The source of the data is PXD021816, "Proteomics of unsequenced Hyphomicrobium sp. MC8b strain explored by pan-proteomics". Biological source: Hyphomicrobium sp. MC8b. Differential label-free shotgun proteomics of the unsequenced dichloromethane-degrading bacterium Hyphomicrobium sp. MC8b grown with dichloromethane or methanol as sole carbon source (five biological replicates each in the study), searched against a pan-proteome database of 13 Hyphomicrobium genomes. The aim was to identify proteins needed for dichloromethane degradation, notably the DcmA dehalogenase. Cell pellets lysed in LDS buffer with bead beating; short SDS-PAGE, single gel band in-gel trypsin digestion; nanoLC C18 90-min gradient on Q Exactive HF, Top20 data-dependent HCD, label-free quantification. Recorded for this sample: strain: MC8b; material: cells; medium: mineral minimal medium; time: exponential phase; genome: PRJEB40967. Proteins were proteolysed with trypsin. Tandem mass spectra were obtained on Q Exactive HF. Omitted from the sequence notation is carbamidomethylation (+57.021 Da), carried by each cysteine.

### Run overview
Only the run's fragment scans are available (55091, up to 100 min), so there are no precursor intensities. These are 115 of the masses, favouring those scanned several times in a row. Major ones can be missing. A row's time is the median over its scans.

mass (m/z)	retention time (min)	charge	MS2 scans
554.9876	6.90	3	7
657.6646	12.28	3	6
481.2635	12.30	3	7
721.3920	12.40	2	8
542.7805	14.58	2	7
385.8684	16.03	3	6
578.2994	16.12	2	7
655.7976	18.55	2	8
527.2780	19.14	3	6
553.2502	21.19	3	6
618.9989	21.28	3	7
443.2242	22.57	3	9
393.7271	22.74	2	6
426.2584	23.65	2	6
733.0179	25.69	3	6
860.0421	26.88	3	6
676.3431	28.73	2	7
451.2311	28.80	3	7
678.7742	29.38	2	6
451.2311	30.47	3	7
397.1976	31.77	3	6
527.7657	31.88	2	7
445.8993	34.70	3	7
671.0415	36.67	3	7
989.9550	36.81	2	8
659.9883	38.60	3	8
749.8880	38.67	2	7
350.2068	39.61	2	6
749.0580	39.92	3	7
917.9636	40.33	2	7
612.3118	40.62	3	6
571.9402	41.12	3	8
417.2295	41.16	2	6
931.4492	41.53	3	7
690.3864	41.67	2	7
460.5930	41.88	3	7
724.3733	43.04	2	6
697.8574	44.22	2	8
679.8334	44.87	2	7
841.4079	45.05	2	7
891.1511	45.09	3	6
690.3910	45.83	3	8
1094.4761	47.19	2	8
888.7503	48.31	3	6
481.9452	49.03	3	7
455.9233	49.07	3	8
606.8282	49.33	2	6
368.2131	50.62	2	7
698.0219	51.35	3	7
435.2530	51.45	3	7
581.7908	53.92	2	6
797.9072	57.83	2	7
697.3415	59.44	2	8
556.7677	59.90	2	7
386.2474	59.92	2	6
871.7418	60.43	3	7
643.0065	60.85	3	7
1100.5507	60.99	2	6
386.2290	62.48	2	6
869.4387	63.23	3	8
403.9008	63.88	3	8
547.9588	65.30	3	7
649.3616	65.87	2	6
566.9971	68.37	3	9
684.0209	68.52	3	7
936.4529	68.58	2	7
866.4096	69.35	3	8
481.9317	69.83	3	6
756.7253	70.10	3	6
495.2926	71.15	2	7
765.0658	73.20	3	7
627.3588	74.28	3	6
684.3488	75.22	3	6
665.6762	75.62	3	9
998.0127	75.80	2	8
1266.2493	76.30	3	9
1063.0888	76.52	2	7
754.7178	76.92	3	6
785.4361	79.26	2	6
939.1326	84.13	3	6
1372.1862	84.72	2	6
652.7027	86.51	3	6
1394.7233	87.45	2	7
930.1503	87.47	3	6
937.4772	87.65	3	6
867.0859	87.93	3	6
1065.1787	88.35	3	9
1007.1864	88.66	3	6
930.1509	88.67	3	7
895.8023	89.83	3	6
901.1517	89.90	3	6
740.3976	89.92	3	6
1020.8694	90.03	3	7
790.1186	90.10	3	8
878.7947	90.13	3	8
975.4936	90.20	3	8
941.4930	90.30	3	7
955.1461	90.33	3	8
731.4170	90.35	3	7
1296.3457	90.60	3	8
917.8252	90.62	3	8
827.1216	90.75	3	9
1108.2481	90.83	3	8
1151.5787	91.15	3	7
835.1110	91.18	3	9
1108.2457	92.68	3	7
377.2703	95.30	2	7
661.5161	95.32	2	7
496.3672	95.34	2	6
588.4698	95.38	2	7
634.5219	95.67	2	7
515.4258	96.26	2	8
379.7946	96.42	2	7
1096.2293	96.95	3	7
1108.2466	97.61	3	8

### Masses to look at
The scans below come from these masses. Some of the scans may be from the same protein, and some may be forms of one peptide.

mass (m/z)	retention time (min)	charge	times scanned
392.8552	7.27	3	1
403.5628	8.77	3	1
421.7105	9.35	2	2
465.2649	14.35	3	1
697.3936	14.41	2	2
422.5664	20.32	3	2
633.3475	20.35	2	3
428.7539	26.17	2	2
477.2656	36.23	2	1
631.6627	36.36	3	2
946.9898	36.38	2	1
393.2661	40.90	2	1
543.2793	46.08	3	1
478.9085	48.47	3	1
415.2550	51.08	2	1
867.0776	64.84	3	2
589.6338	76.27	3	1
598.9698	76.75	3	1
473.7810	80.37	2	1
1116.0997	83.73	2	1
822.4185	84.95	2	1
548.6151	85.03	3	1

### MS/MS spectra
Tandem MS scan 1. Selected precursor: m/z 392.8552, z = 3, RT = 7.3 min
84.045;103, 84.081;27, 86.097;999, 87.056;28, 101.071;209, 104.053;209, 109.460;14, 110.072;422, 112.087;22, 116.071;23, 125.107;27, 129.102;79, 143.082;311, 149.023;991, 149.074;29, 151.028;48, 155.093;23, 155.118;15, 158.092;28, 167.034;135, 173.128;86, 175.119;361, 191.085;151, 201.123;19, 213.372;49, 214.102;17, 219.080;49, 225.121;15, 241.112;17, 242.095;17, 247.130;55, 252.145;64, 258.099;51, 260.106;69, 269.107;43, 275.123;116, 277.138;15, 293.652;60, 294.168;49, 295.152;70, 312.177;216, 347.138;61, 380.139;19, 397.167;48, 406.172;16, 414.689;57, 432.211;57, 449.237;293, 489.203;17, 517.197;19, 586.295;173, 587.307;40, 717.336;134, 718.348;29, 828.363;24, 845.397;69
Matched peaks:
175.119 y1
312.177 y2
449.237 y3
225.121 y3++
586.295 y4
293.652 y4++
717.336 y5
845.397 y6
201.123 b2
158.092 y1-NH3
294.168 y2-H2O
295.152 y2-NH3
432.211 y3-NH3
828.363 y6-NH3
414.689 y6-NH3++
173.128 a2
191.085 internal-SM-CO
219.080 internal-SM
241.112 internal-MH-CO
247.130 internal-HH-CO
260.106 internal-MQ
269.107 internal-MH
275.123 internal-HH
347.138 internal-SMQ
397.167 internal-QMH
84.045 imm(Q-NH3)
86.097 imm(L/I)
101.071 imm(Q)
104.053 imm(M)
110.072 imm(H)
112.087 imm(R-NH3)
Sequence: LSMQMHHHR
Certainty: very strong

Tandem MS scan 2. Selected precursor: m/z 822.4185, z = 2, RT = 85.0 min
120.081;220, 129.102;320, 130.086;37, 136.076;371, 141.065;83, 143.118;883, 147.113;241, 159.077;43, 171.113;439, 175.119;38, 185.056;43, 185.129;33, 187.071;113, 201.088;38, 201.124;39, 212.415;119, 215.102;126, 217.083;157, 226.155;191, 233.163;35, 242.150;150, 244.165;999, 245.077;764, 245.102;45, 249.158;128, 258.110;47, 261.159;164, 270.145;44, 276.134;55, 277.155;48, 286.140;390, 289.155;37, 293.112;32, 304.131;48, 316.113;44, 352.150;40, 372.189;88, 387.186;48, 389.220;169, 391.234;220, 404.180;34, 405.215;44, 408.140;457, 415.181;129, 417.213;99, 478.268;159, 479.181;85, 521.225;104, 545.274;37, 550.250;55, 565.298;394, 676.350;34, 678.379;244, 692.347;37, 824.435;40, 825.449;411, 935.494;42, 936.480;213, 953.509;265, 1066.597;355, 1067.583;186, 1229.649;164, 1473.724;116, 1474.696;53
Matched peaks:
147.113 y1
244.165 y2
478.268 y4
565.298 y5
678.379 y6
825.449 y7
953.509 y8
1066.597 y9
1229.649 y10
1473.724 y12
171.113 b2
286.140 b3
415.181 b4
129.102 y1-H2O
130.086 y1-NH3
226.155 y2-H2O
389.220 y3-H2O
935.494 y8-H2O
936.480 y8-NH3
143.118 a2
387.186 a4
141.065 internal-SA-H2O
159.077 internal-SA
201.124 internal-LS
215.102 internal-VD
217.083 internal-DE-CO
233.163 internal-FL-CO
242.150 internal-LQ
245.077 internal-DE
249.158 internal-YL-CO
261.159 internal-FL
276.134 internal-QF
277.155 internal-YL
293.112 internal-EY
405.215 internal-YLQ
408.140 internal-DEY
521.225 internal-DEYL
120.081 imm(F)
136.076 imm(Y)
Sequence: AVDEYLQFLSAYPK
Certainty: very strong

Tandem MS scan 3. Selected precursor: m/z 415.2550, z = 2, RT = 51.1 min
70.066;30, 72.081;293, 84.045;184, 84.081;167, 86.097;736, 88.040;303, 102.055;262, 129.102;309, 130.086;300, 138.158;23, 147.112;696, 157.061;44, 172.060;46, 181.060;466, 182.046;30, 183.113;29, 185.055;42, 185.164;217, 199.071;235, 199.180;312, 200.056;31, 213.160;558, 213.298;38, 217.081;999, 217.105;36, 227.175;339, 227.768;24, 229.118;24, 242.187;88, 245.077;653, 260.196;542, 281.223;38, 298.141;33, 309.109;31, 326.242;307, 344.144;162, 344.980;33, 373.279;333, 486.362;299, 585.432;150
Matched peaks:
147.112 y1
260.196 y2
373.279 y3
486.362 y4
585.432 y5
245.077 b2
344.144 b3
129.102 y1-H2O
130.086 y1-NH3
242.187 y2-H2O
88.040 a1
217.081 a2
185.164 internal-VI-CO
199.180 internal-IL-CO
213.160 internal-VI
227.175 internal-IL
229.118 internal-EV
326.242 internal-VIL
72.081 imm(V)
84.045 imm(E-H2O)
84.081 imm(K-NH3)
86.097 imm(L/I)
102.055 imm(E)
Sequence: DEVILIK
Certainty: very strong

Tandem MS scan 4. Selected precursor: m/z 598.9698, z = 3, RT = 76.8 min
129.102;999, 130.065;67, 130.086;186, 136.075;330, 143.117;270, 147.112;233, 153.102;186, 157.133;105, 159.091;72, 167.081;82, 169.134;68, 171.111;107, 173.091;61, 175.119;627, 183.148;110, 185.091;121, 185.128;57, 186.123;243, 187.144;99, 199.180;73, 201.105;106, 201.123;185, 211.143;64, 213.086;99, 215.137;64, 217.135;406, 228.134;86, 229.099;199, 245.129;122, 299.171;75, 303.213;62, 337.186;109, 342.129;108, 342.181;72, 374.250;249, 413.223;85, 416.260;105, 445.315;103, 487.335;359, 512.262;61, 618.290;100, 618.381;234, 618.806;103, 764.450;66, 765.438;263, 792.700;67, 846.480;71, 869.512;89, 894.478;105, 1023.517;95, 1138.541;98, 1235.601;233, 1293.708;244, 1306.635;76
Matched peaks:
175.119 y1
303.213 y2
374.250 y3
487.335 y4
618.381 y5
765.438 y6
894.478 y7
1023.517 y8
512.262 y8++
1138.541 y9
1235.601 y10
1306.635 y11
245.129 b2
217.135 a2
342.129 internal-PDE
342.181 internal-PML
Sequence: FPMLAPDEEFMLAKR
Certainty: very strong

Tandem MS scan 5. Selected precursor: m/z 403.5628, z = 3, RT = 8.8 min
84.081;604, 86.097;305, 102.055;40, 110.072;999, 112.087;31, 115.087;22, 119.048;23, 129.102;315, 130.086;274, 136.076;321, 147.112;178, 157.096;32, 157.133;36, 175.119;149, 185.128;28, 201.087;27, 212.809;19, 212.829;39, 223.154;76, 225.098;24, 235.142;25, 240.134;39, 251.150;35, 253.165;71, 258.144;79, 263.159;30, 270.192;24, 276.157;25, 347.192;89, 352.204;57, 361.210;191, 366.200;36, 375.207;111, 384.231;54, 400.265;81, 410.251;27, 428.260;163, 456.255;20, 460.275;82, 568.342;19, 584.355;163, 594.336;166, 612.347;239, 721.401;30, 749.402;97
Matched peaks:
147.112 y1
276.157 y2
347.192 y3
460.275 y4
270.192 b2
428.260 b4
263.159 b5++
612.347 b6
749.402 b7
375.207 b7++
129.102 y1-H2O
130.086 y1-NH3
258.144 y2-H2O
253.165 b2-NH3
410.251 b4-H2O
594.336 b6-H2O
366.200 b7-H2O++
400.265 a4
157.133 internal-IA-CO
185.128 internal-IA
201.087 internal-AE
223.154 internal-HI-CO
225.098 internal-SH
251.150 internal-HI
84.081 imm(K-NH3)
86.097 imm(L/I)
102.055 imm(E)
110.072 imm(H)
112.087 imm(R-NH3)
Sequence: IRGTPSHIAEK
Certainty: very strong

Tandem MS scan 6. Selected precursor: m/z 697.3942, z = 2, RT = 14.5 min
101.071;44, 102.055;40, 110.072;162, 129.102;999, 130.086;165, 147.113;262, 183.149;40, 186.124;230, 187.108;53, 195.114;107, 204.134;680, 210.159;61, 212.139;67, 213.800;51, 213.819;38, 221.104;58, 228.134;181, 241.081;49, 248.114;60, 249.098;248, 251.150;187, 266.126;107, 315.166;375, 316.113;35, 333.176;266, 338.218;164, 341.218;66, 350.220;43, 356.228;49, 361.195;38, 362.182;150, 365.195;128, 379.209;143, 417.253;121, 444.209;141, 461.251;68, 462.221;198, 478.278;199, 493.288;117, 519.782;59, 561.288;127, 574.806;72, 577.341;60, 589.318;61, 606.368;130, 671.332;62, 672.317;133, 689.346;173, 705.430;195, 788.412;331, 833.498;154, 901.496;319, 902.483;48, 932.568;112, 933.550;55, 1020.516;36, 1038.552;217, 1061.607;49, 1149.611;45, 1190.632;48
Matched peaks:
147.113 y1
204.134 y2
333.176 y3
462.221 y4
561.288 y5
689.346 y6
788.412 y7
901.496 y8
1038.552 y9
519.782 y9++
356.228 b3
493.288 b4
606.368 b5
833.498 b7
417.253 b7++
932.568 b8
1061.607 b9
129.102 y1-H2O
130.086 y1-NH3
186.124 y2-H2O
187.108 y2-NH3
315.166 y3-H2O
444.209 y4-H2O
671.332 y6-H2O
672.317 y6-NH3
574.806 y10-H2O++
210.159 b2-H2O
338.218 b3-H2O
228.134 internal-VQ
251.150 internal-HL
266.126 internal-QH
316.113 internal-EEG
341.218 internal-LVQ
350.220 internal-HLV
365.195 internal-VQH
379.209 internal-QHL
478.278 internal-VQHL
101.071 imm(Q)
102.055 imm(E)
110.072 imm(H)
Sequence: KVQHLVQVEEGK
Certainty: very strong

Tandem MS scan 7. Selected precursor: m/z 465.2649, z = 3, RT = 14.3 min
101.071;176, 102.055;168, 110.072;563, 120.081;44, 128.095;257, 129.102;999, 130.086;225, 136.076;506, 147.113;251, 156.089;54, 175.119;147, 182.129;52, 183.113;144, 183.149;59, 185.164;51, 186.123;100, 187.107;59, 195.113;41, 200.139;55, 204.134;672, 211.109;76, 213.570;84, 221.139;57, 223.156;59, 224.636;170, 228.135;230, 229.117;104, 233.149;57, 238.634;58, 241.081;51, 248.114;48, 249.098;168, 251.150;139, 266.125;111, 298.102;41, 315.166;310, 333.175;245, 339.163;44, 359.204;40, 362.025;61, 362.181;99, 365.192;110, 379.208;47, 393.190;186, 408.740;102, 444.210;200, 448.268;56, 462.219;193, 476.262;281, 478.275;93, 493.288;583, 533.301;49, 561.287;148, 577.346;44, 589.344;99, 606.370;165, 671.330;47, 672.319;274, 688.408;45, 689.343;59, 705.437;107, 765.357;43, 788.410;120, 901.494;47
Same neutral mass as scan 6, at another charge and at about the same time. The peaks in common include scan 6's y1, y2, y3, y4, y5, y6, y7 and y8.
Matched peaks:
147.113 y1
204.134 y2
333.175 y3
462.219 y4
561.287 y5
689.343 y6
788.410 y7
901.494 y8
493.288 b4
606.370 b5
705.437 b6
129.102 y1-H2O
130.086 y1-NH3
186.123 y2-H2O
187.107 y2-NH3
315.166 y3-H2O
444.210 y4-H2O
671.330 y6-H2O
672.319 y6-NH3
476.262 b4-NH3
238.634 b4-NH3++
589.344 b5-NH3
688.408 b6-NH3
408.740 b7-NH3++
200.139 internal-VQ-CO
211.109 internal-VE-H2O
223.156 internal-HL-CO
228.135 internal-VQ
229.117 internal-VE
251.150 internal-HL
266.125 internal-QH
365.192 internal-VQH
379.208 internal-QHL
478.275 internal-VQHL
101.071 imm(Q)
102.055 imm(E)
110.072 imm(H)
Sequence: KVQHLVQVEEGK
Certainty: very strong

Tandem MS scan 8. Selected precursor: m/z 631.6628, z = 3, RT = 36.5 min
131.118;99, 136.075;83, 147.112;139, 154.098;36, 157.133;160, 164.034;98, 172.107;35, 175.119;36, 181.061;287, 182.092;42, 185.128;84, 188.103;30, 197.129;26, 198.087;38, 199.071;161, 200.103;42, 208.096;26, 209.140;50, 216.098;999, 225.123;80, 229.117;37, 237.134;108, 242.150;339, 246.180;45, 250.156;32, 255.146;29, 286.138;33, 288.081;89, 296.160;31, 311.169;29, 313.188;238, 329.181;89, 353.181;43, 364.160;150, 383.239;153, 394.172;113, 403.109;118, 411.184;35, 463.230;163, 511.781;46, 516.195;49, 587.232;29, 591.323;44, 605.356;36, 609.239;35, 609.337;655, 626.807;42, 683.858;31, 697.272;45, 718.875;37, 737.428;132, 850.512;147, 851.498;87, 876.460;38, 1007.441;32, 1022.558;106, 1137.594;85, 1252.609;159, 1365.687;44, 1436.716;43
Matched peaks:
147.112 y1
246.180 y2
383.239 y3
609.337 y5
737.428 y6
850.512 y7
1022.558 y9
511.781 y9++
1137.594 y10
1252.609 y11
626.807 y11++
1365.687 y12
1436.716 y13
718.875 y13++
216.098 b2
329.181 b3
591.323 y5-H2O
198.087 b2-H2O
199.071 b2-NH3
311.169 b3-H2O
188.103 a2
157.133 internal-AL-CO
172.107 internal-QA-CO
185.128 internal-AL
200.103 internal-QA
209.140 internal-HV-CO
229.117 internal-LD
237.134 internal-HV
242.150 internal-QL
286.138 internal-GDL
288.081 internal-DDG
313.188 internal-LQA
364.160 internal-PEH
403.109 internal-DDGD
463.230 internal-PEHV
Sequence: SQLQALDDGDLKPEHVK
Certainty: very strong

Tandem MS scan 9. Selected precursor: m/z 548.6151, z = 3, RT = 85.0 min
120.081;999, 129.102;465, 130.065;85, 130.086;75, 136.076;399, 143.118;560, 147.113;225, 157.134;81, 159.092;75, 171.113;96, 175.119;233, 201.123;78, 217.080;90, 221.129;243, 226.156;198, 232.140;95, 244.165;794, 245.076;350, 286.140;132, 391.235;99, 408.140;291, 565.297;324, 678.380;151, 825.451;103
The same neutral mass as scan 2, in a different charge state and at about the same time. Shared peaks include that scan's b2, b3, y1, y2, y5, y6 and y7.
Matched peaks:
147.113 y1
244.165 y2
565.297 y5
678.380 y6
825.451 y7
171.113 b2
286.140 b3
129.102 y1-H2O
130.086 y1-NH3
226.156 y2-H2O
143.118 a2
201.123 internal-LS
217.080 internal-DE-CO
245.076 internal-DE
408.140 internal-DEY
120.081 imm(F)
136.076 imm(Y)
Sequence: AVDEYLQFLSAYPK
Certainty: very strong

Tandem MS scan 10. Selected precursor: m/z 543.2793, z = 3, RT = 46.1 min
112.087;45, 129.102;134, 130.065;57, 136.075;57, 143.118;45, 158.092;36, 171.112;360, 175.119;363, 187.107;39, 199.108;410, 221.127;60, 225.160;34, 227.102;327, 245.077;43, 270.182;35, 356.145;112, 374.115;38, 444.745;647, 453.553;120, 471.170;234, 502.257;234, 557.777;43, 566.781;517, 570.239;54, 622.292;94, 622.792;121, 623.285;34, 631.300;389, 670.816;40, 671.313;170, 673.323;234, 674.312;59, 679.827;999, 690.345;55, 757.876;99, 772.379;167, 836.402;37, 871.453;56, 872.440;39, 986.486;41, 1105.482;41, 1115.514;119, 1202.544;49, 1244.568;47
Matched peaks:
175.119 y1
690.345 y5
444.745 y7++
502.257 y8++
566.781 y9++
631.300 y10++
679.827 y11++
453.553 y11+++
757.876 y13++
171.112 b2
270.182 b3
158.092 y1-NH3
673.323 y5-NH3
772.379 y6-NH3
871.453 y7-NH3
986.486 y8-NH3
1115.514 y9-NH3
557.777 y9-H2O++
1244.568 y10-NH3
622.292 y10-H2O++
622.792 y10-NH3++
670.816 y11-H2O++
671.313 y11-NH3++
143.118 a2
199.108 internal-PE-CO
227.102 internal-PE
245.077 internal-ED
356.145 internal-PEE
471.170 internal-PEED
570.239 internal-PEEDV
112.087 imm(R-NH3)
Sequence: LGVPEEDVVNMNRR
Certainty: very strong

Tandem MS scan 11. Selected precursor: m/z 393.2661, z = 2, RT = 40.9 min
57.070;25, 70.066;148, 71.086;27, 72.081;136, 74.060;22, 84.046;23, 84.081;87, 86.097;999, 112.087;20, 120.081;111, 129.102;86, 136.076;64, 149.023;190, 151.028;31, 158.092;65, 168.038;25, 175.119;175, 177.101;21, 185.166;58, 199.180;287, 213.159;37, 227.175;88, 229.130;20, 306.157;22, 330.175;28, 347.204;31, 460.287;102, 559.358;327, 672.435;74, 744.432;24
Matched peaks:
175.119 y1
347.204 y3
460.287 y4
559.358 y5
672.435 y6
227.175 b2
158.092 y1-NH3
229.130 y2-NH3
330.175 y3-NH3
199.180 a2
185.166 internal-IV-CO
213.159 internal-IV
72.081 imm(V)
74.060 imm(T)
86.097 imm(L/I)
112.087 imm(R-NH3)
Sequence: IIVLTAR
Certainty: very strong

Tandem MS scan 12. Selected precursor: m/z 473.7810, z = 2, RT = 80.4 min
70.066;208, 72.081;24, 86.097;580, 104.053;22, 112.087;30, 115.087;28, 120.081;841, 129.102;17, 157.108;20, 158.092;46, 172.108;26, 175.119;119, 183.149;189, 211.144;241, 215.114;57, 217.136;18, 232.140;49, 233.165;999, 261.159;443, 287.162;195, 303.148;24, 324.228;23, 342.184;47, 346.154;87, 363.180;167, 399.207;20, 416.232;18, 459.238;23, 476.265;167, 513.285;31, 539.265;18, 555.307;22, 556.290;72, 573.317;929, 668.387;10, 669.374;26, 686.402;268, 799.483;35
Matched peaks: -
Sequence: no peptide assigned

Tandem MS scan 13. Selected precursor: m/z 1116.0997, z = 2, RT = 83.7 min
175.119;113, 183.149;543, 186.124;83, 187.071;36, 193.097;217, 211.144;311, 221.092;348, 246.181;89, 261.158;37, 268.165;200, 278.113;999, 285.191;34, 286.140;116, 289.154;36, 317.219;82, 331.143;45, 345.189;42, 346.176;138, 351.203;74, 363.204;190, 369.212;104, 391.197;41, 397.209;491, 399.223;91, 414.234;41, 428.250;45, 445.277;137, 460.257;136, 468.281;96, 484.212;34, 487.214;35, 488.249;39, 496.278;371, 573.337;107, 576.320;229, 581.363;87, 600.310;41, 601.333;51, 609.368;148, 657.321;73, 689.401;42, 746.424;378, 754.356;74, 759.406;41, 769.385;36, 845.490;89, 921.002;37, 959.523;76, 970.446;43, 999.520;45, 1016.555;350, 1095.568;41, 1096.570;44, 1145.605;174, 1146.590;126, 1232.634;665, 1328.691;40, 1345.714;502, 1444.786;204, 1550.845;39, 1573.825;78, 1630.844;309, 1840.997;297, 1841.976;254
Matched peaks:
246.181 y2
317.219 y3
445.277 y4
576.320 y5
689.401 y6
746.424 y7
845.490 y8
959.523 y9
1016.555 y10
1145.605 y11
1232.634 y12
1345.714 y13
1444.786 y14
1573.825 y15
1630.844 y16
1840.997 y18
921.002 y18++
221.092 b2
278.113 b3
391.197 b4
488.249 b5
601.333 b6
428.250 y4-NH3
999.520 y10-NH3
1328.691 y13-NH3
769.385 b8-H2O
193.097 a2
363.204 a4
460.257 a5
573.337 a6
183.149 internal-LP-CO
187.071 internal-GE
211.144 internal-LP
268.165 internal-GLP
286.140 internal-GEV
331.143 internal-MQA
397.209 internal-PIGE
399.223 internal-IGEV
496.278 internal-PIGEV
Sequence: GYGLPIGEVISEGNVGLMQAVK
Certainty: strong

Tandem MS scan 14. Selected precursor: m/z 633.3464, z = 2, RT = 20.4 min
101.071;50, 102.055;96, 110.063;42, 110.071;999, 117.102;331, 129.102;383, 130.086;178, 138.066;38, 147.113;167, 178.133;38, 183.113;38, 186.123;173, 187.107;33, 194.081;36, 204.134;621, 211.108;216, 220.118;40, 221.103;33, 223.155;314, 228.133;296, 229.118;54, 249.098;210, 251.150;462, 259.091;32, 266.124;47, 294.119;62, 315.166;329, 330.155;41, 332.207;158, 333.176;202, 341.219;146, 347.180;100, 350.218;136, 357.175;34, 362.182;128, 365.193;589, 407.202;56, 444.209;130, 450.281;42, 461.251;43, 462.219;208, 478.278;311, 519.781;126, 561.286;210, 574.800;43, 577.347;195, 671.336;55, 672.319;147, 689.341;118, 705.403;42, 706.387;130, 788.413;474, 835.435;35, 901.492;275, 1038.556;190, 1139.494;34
Against scan 7, this peptide measures about 128.09 Da lighter. The peaks in common include that scan's y1, y2, y3, y4, y5, y6, y7 and y8. Moved by the same mass: that scan's b4 to 365.193 (b3 here), b5 to 478.278 (b4 here), b6 to 577.347 (b5 here).
Matched peaks:
147.113 y1
204.134 y2
333.176 y3
462.219 y4
561.286 y5
689.341 y6
788.413 y7
901.492 y8
1038.556 y9
519.781 y9++
228.133 b2
365.193 b3
478.278 b4
577.347 b5
705.403 b6
129.102 y1-H2O
130.086 y1-NH3
186.123 y2-H2O
187.107 y2-NH3
315.166 y3-H2O
444.209 y4-H2O
671.336 y6-H2O
672.319 y6-NH3
574.800 y10-H2O++
211.108 b2-NH3
347.180 b3-H2O
461.251 b4-NH3
450.281 a4
223.155 internal-HL-CO
229.118 internal-VE
251.150 internal-HL
259.091 internal-EE
266.124 internal-QH
341.219 internal-LVQ
350.218 internal-HLV
357.175 internal-QVE
101.071 imm(Q)
102.055 imm(E)
110.071 imm(H)
Sequence: VQHLVQVEEGK
Certainty: very strong

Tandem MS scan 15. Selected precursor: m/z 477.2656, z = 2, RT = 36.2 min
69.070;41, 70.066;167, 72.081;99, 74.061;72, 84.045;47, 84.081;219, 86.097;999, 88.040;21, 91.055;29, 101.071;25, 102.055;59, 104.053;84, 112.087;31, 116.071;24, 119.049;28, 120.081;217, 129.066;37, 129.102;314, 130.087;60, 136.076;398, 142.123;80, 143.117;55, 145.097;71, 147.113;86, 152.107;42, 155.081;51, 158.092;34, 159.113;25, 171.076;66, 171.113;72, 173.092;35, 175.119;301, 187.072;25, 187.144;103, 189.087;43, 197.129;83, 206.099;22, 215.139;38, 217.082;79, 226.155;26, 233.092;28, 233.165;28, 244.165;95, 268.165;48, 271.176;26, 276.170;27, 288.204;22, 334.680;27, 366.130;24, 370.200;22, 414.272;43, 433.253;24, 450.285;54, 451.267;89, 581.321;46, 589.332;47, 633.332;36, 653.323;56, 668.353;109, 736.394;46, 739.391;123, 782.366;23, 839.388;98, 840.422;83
Matched peaks: -
Sequence: none found

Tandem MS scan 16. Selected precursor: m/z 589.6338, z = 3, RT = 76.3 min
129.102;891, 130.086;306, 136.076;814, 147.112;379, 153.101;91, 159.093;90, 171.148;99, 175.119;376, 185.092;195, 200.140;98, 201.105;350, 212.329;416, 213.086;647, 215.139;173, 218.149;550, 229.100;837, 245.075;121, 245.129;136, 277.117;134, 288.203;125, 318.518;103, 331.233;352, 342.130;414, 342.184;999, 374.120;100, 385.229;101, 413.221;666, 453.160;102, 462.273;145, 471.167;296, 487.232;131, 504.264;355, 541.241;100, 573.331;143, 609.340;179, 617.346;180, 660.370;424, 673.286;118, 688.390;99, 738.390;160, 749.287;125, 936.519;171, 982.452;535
Matched peaks:
147.112 y1
218.149 y2
331.233 y3
462.273 y4
609.340 y5
738.390 y6
982.452 y8
504.264 b4
617.346 b5
129.102 y1-H2O
130.086 y1-NH3
200.140 y2-H2O
487.232 b4-NH3
342.130 internal-PDE
342.184 internal-PML
374.120 internal-DEE
413.221 internal-PMLA
471.167 internal-PDEE
Sequence: KFPMLAPDEEFMLAK
Certainty: very strong

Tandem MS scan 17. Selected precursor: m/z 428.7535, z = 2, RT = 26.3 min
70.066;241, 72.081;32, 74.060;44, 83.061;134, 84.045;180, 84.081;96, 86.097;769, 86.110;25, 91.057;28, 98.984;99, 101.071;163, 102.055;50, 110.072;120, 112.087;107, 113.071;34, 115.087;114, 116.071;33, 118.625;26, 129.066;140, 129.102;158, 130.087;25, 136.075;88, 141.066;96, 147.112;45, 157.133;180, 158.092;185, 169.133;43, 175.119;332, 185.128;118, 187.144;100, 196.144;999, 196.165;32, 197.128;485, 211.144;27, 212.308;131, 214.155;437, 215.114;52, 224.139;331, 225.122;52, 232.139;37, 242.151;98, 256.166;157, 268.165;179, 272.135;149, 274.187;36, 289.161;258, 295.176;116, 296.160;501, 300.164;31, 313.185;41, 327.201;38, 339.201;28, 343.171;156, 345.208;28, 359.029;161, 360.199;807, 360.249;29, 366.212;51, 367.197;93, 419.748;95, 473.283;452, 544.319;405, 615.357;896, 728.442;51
Matched peaks:
175.119 y1
360.199 y3
473.283 y4
544.319 y5
615.357 y6
728.442 y7
129.066 b2
242.151 b3
313.185 b4
158.092 y1-NH3
343.171 y3-NH3
224.139 b3-H2O
295.176 b4-H2O
366.212 b5-H2O
101.071 a2
214.155 a3
419.748 p-H2O++
157.133 internal-IA-CO
185.128 internal-IA
256.166 internal-IAA
86.097 imm(L/I)
112.087 imm(R-NH3)
Sequence: AGIAAINAR
Certainty: strong

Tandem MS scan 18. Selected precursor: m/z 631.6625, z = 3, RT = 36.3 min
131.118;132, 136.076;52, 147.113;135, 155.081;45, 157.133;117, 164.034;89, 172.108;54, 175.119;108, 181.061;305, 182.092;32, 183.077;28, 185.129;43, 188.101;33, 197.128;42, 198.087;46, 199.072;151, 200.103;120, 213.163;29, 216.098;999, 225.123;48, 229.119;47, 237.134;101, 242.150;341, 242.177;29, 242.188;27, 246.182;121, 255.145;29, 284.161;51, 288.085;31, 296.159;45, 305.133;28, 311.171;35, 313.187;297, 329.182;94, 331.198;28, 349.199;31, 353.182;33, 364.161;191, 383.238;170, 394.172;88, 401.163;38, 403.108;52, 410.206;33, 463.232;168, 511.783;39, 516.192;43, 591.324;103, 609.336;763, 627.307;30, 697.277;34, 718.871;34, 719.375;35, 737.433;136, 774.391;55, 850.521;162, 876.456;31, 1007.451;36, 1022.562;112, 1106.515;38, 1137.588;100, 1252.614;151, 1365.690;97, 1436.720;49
Same precursor as scan 8 and at about the same time. The peaks in common include scan 8's y7, y9, y9++, y10, y11, y12, y13 and y13++.
Matched peaks:
147.113 y1
246.182 y2
383.238 y3
609.336 y5
737.433 y6
850.521 y7
1022.562 y9
511.783 y9++
1137.588 y10
1252.614 y11
1365.690 y12
1436.720 y13
718.871 y13++
216.098 b2
329.182 b3
591.324 y5-H2O
774.391 y14-NH3++
198.087 b2-H2O
199.072 b2-NH3
311.171 b3-H2O
188.101 a2
157.133 internal-AL-CO
172.108 internal-QA-CO
185.129 internal-AL
200.103 internal-QA
229.119 internal-LD
237.134 internal-HV
242.150 internal-QL
242.188 internal-LK
288.085 internal-DDG
313.187 internal-LQA
364.161 internal-PEH
403.108 internal-DDGD
463.232 internal-PEHV
719.375 y13++ isotope
Sequence: SQLQALDDGDLKPEHVK
Certainty: very strong

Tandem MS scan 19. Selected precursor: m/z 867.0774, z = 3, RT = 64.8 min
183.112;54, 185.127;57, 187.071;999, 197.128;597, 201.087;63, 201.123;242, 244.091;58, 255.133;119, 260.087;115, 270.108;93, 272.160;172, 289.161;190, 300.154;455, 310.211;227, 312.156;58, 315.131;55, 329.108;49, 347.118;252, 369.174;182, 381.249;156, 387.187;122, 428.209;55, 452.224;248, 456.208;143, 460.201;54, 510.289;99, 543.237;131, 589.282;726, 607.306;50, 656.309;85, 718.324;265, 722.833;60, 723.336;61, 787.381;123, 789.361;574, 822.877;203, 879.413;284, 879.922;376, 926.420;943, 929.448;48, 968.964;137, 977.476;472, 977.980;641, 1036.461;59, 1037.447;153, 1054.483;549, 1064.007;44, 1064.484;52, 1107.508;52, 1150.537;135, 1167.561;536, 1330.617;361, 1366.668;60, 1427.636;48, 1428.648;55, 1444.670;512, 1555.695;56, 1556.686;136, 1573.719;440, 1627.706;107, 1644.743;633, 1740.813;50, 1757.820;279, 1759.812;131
Matched peaks:
289.161 y2
452.224 y3
589.282 y4
718.324 y5
789.361 y6
926.420 y7
1054.483 y8
1167.561 y9
1330.617 y10
1444.670 y11
722.833 y11++
1573.719 y12
1644.743 y13
822.877 y13++
1757.820 y14
879.413 y14++
977.476 y16++
1150.537 y20++
187.071 b2
300.154 b3
387.187 b4
1036.461 y8-H2O
1037.447 y8-NH3
1427.636 y11-NH3
1555.695 y12-H2O
1556.686 y12-NH3
1627.706 y13-NH3
1740.813 y14-NH3
968.964 y16-NH3++
369.174 b4-H2O
456.208 b5-H2O
272.160 a3
183.112 internal-LS-H2O
185.127 internal-AL
197.128 internal-PV
201.087 internal-AE
201.123 internal-LS
244.091 internal-EN
260.087 internal-SGD
270.108 internal-GDP
310.211 internal-PVL
312.156 internal-DPV
315.131 internal-AEN
347.118 internal-SSGD
381.249 internal-PVLA
510.289 internal-PVLAE
723.336 y11++ isotope
879.922 y14++ isotope
977.980 y16++ isotope
1428.648 y11-NH3 isotope
Sequence: DALSSGDPVLAENYLQHAEHYNR
Certainty: very strong

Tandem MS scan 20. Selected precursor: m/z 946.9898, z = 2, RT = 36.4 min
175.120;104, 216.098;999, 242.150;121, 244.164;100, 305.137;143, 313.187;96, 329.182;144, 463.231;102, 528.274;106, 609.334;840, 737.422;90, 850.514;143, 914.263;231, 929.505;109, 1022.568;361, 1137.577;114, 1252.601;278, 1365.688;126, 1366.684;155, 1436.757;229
The same neutral mass as scan 18, in a different charge state and at about the same time. The peaks in common include that scan's b3, y5, y6, y7, y9, y10, y11 and y12.
Matched peaks:
609.334 y5
737.422 y6
850.514 y7
1022.568 y9
1137.577 y10
1252.601 y11
1365.688 y12
1436.757 y13
216.098 b2
329.182 b3
528.274 b5
242.150 internal-QL
313.187 internal-LQA
463.231 internal-PEHV
1366.684 y12 isotope
Sequence: SQLQALDDGDLKPEHVK
Certainty: very strong

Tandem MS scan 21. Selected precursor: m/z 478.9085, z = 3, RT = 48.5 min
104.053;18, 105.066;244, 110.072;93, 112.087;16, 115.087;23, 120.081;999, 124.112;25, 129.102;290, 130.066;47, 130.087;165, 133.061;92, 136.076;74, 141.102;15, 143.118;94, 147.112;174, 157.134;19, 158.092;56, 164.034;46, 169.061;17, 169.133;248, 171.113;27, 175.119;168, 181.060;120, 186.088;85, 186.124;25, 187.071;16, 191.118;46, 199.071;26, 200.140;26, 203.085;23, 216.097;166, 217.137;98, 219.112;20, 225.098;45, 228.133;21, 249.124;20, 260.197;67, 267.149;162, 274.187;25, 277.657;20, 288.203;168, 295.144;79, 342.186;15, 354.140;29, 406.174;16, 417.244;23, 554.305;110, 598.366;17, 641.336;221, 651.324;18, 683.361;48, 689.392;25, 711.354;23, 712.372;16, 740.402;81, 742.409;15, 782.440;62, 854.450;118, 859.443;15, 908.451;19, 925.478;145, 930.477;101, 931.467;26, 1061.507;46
Matched peaks:
175.119 y1
288.203 y2
417.244 y3
554.305 y4
277.657 y4++
641.336 y5
740.402 y6
854.450 y7
925.478 y8
216.097 b2
158.092 y1-NH3
908.451 y8-NH3
199.071 b2-NH3
186.088 internal-AN
191.118 internal-FA-CO
219.112 internal-FA
225.098 internal-SH
267.149 internal-FF-CO
295.144 internal-FF
354.140 internal-SHE
110.072 imm(H)
112.087 imm(R-NH3)
120.081 imm(F)
Sequence: SQFFANVSHELR
Certainty: very strong

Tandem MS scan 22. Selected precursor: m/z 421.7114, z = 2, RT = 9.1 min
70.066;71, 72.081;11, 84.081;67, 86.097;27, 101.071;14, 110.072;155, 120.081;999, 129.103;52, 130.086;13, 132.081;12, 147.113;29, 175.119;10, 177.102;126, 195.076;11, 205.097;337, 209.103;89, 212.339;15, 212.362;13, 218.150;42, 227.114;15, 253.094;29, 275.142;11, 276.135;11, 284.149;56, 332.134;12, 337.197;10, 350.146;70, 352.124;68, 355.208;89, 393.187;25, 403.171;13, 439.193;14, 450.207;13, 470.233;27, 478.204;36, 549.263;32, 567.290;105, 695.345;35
Matched peaks: -
Sequence: no reliable match

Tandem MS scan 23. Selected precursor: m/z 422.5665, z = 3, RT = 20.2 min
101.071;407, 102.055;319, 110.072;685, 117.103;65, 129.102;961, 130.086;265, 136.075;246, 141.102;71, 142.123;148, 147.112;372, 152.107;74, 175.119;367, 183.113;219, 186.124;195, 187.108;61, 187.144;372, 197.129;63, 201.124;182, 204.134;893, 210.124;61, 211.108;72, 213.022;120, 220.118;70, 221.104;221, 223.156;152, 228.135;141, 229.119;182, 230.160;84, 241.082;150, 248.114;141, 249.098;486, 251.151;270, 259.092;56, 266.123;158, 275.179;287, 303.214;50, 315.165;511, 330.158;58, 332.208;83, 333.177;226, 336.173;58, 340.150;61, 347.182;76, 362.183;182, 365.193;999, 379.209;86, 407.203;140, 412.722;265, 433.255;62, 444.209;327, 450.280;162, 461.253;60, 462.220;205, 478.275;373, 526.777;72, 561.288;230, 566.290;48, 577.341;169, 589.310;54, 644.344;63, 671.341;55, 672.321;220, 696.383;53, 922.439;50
The same neutral mass as scan 14, in a different charge state and at about the same time. Shared peaks include scan 14's b3, b4, b5, y1, y2, y3, y4 and y5.
Matched peaks:
147.112 y1
204.134 y2
333.177 y3
462.220 y4
561.288 y5
228.135 b2
365.193 b3
478.275 b4
577.341 b5
129.102 y1-H2O
130.086 y1-NH3
186.124 y2-H2O
187.108 y2-NH3
315.165 y3-H2O
444.209 y4-H2O
671.341 y6-H2O
672.321 y6-NH3
336.173 y6-H2O++
210.124 b2-H2O
211.108 b2-NH3
347.182 b3-H2O
461.253 b4-NH3
450.280 a4
201.124 internal-VE-CO
223.156 internal-HL-CO
229.119 internal-VE
241.082 internal-EE-H2O
251.151 internal-HL
259.092 internal-EE
266.123 internal-QH
379.209 internal-QHL
101.071 imm(Q)
102.055 imm(E)
110.072 imm(H)
Sequence: VQHLVQVEEGK
Certainty: very strong

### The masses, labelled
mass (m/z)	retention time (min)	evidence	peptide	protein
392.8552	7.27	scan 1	LSMQMHHHR	mannose-1-phosphate guanylyltransferase (A0A1I7NPQ1)
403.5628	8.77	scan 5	IRGTPSHIAEK	DUF4167 domain-containing protein (N0BIS3)
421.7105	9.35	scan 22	unlabelled	-
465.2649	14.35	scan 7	KVQHLVQVEEGK	rpmD
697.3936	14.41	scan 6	KVQHLVQVEEGK	rpmD
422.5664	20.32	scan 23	VQHLVQVEEGK	rpmD
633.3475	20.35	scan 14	VQHLVQVEEGK	rpmD
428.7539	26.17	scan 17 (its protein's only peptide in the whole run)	AGIAAINAR	ThiF family protein (A0A1I7N444) (rests on one peptide)
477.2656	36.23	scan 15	unlabelled	-
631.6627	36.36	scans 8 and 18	SQLQALDDGDLKPEHVK	rpoH
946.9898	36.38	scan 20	SQLQALDDGDLKPEHVK	rpoH
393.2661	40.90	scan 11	IIVLTAR	a variant or close relative of histidine kinase (A0A1I7NW82)
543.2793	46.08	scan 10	LGVPEEDVVNMNRR	rpoH
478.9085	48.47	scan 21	SQFFANVSHELR	histidine kinase (A0A1I7NW82)
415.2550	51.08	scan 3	DEVILIK	-
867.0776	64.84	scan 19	DALSSGDPVLAENYLQHAEHYNR	DUF4167 domain-containing protein (N0BIS3)
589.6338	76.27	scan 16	KFPMLAPDEEFMLAK	rpoH
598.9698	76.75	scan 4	FPMLAPDEEFMLAKR	rpoH
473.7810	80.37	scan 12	unlabelled	-
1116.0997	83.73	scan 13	GYGLPIGEVISEGNVGLMQAVK	rpoH
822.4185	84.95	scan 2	AVDEYLQFLSAYPK	-
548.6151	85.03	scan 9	AVDEYLQFLSAYPK	-

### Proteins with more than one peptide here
- Scans 4, 8, 10, 13, 16, 18 and 20: 5 peptides of RNA polymerase sigma factor RpoH (rpoH, A0A1I7NH13, Hyphomicrobium facile). These scans cover residues 25-40, 70-91, 144-160 and 166-179 of its 301 residues.
- Scans 5 and 19: 2 peptides of DUF4167 domain-containing protein (HYPDE_41738, N0BIS3, Hyphomicrobium denitrificans). These scans cover residues 38-48 and 55-77 of its 311 residues.
- Scans 6, 7, 14 and 23: 2 peptides of Large ribosomal subunit protein uL30 (rpmD, A0A1I7NCP3, Hyphomicrobium facile). These scans cover residues 52-63 of its 63 residues.
- Scans 11 and 21: 2 peptides of histidine kinase (SAMN04488557_3937, A0A1I7NW82, Hyphomicrobium facile) or of its close relatives.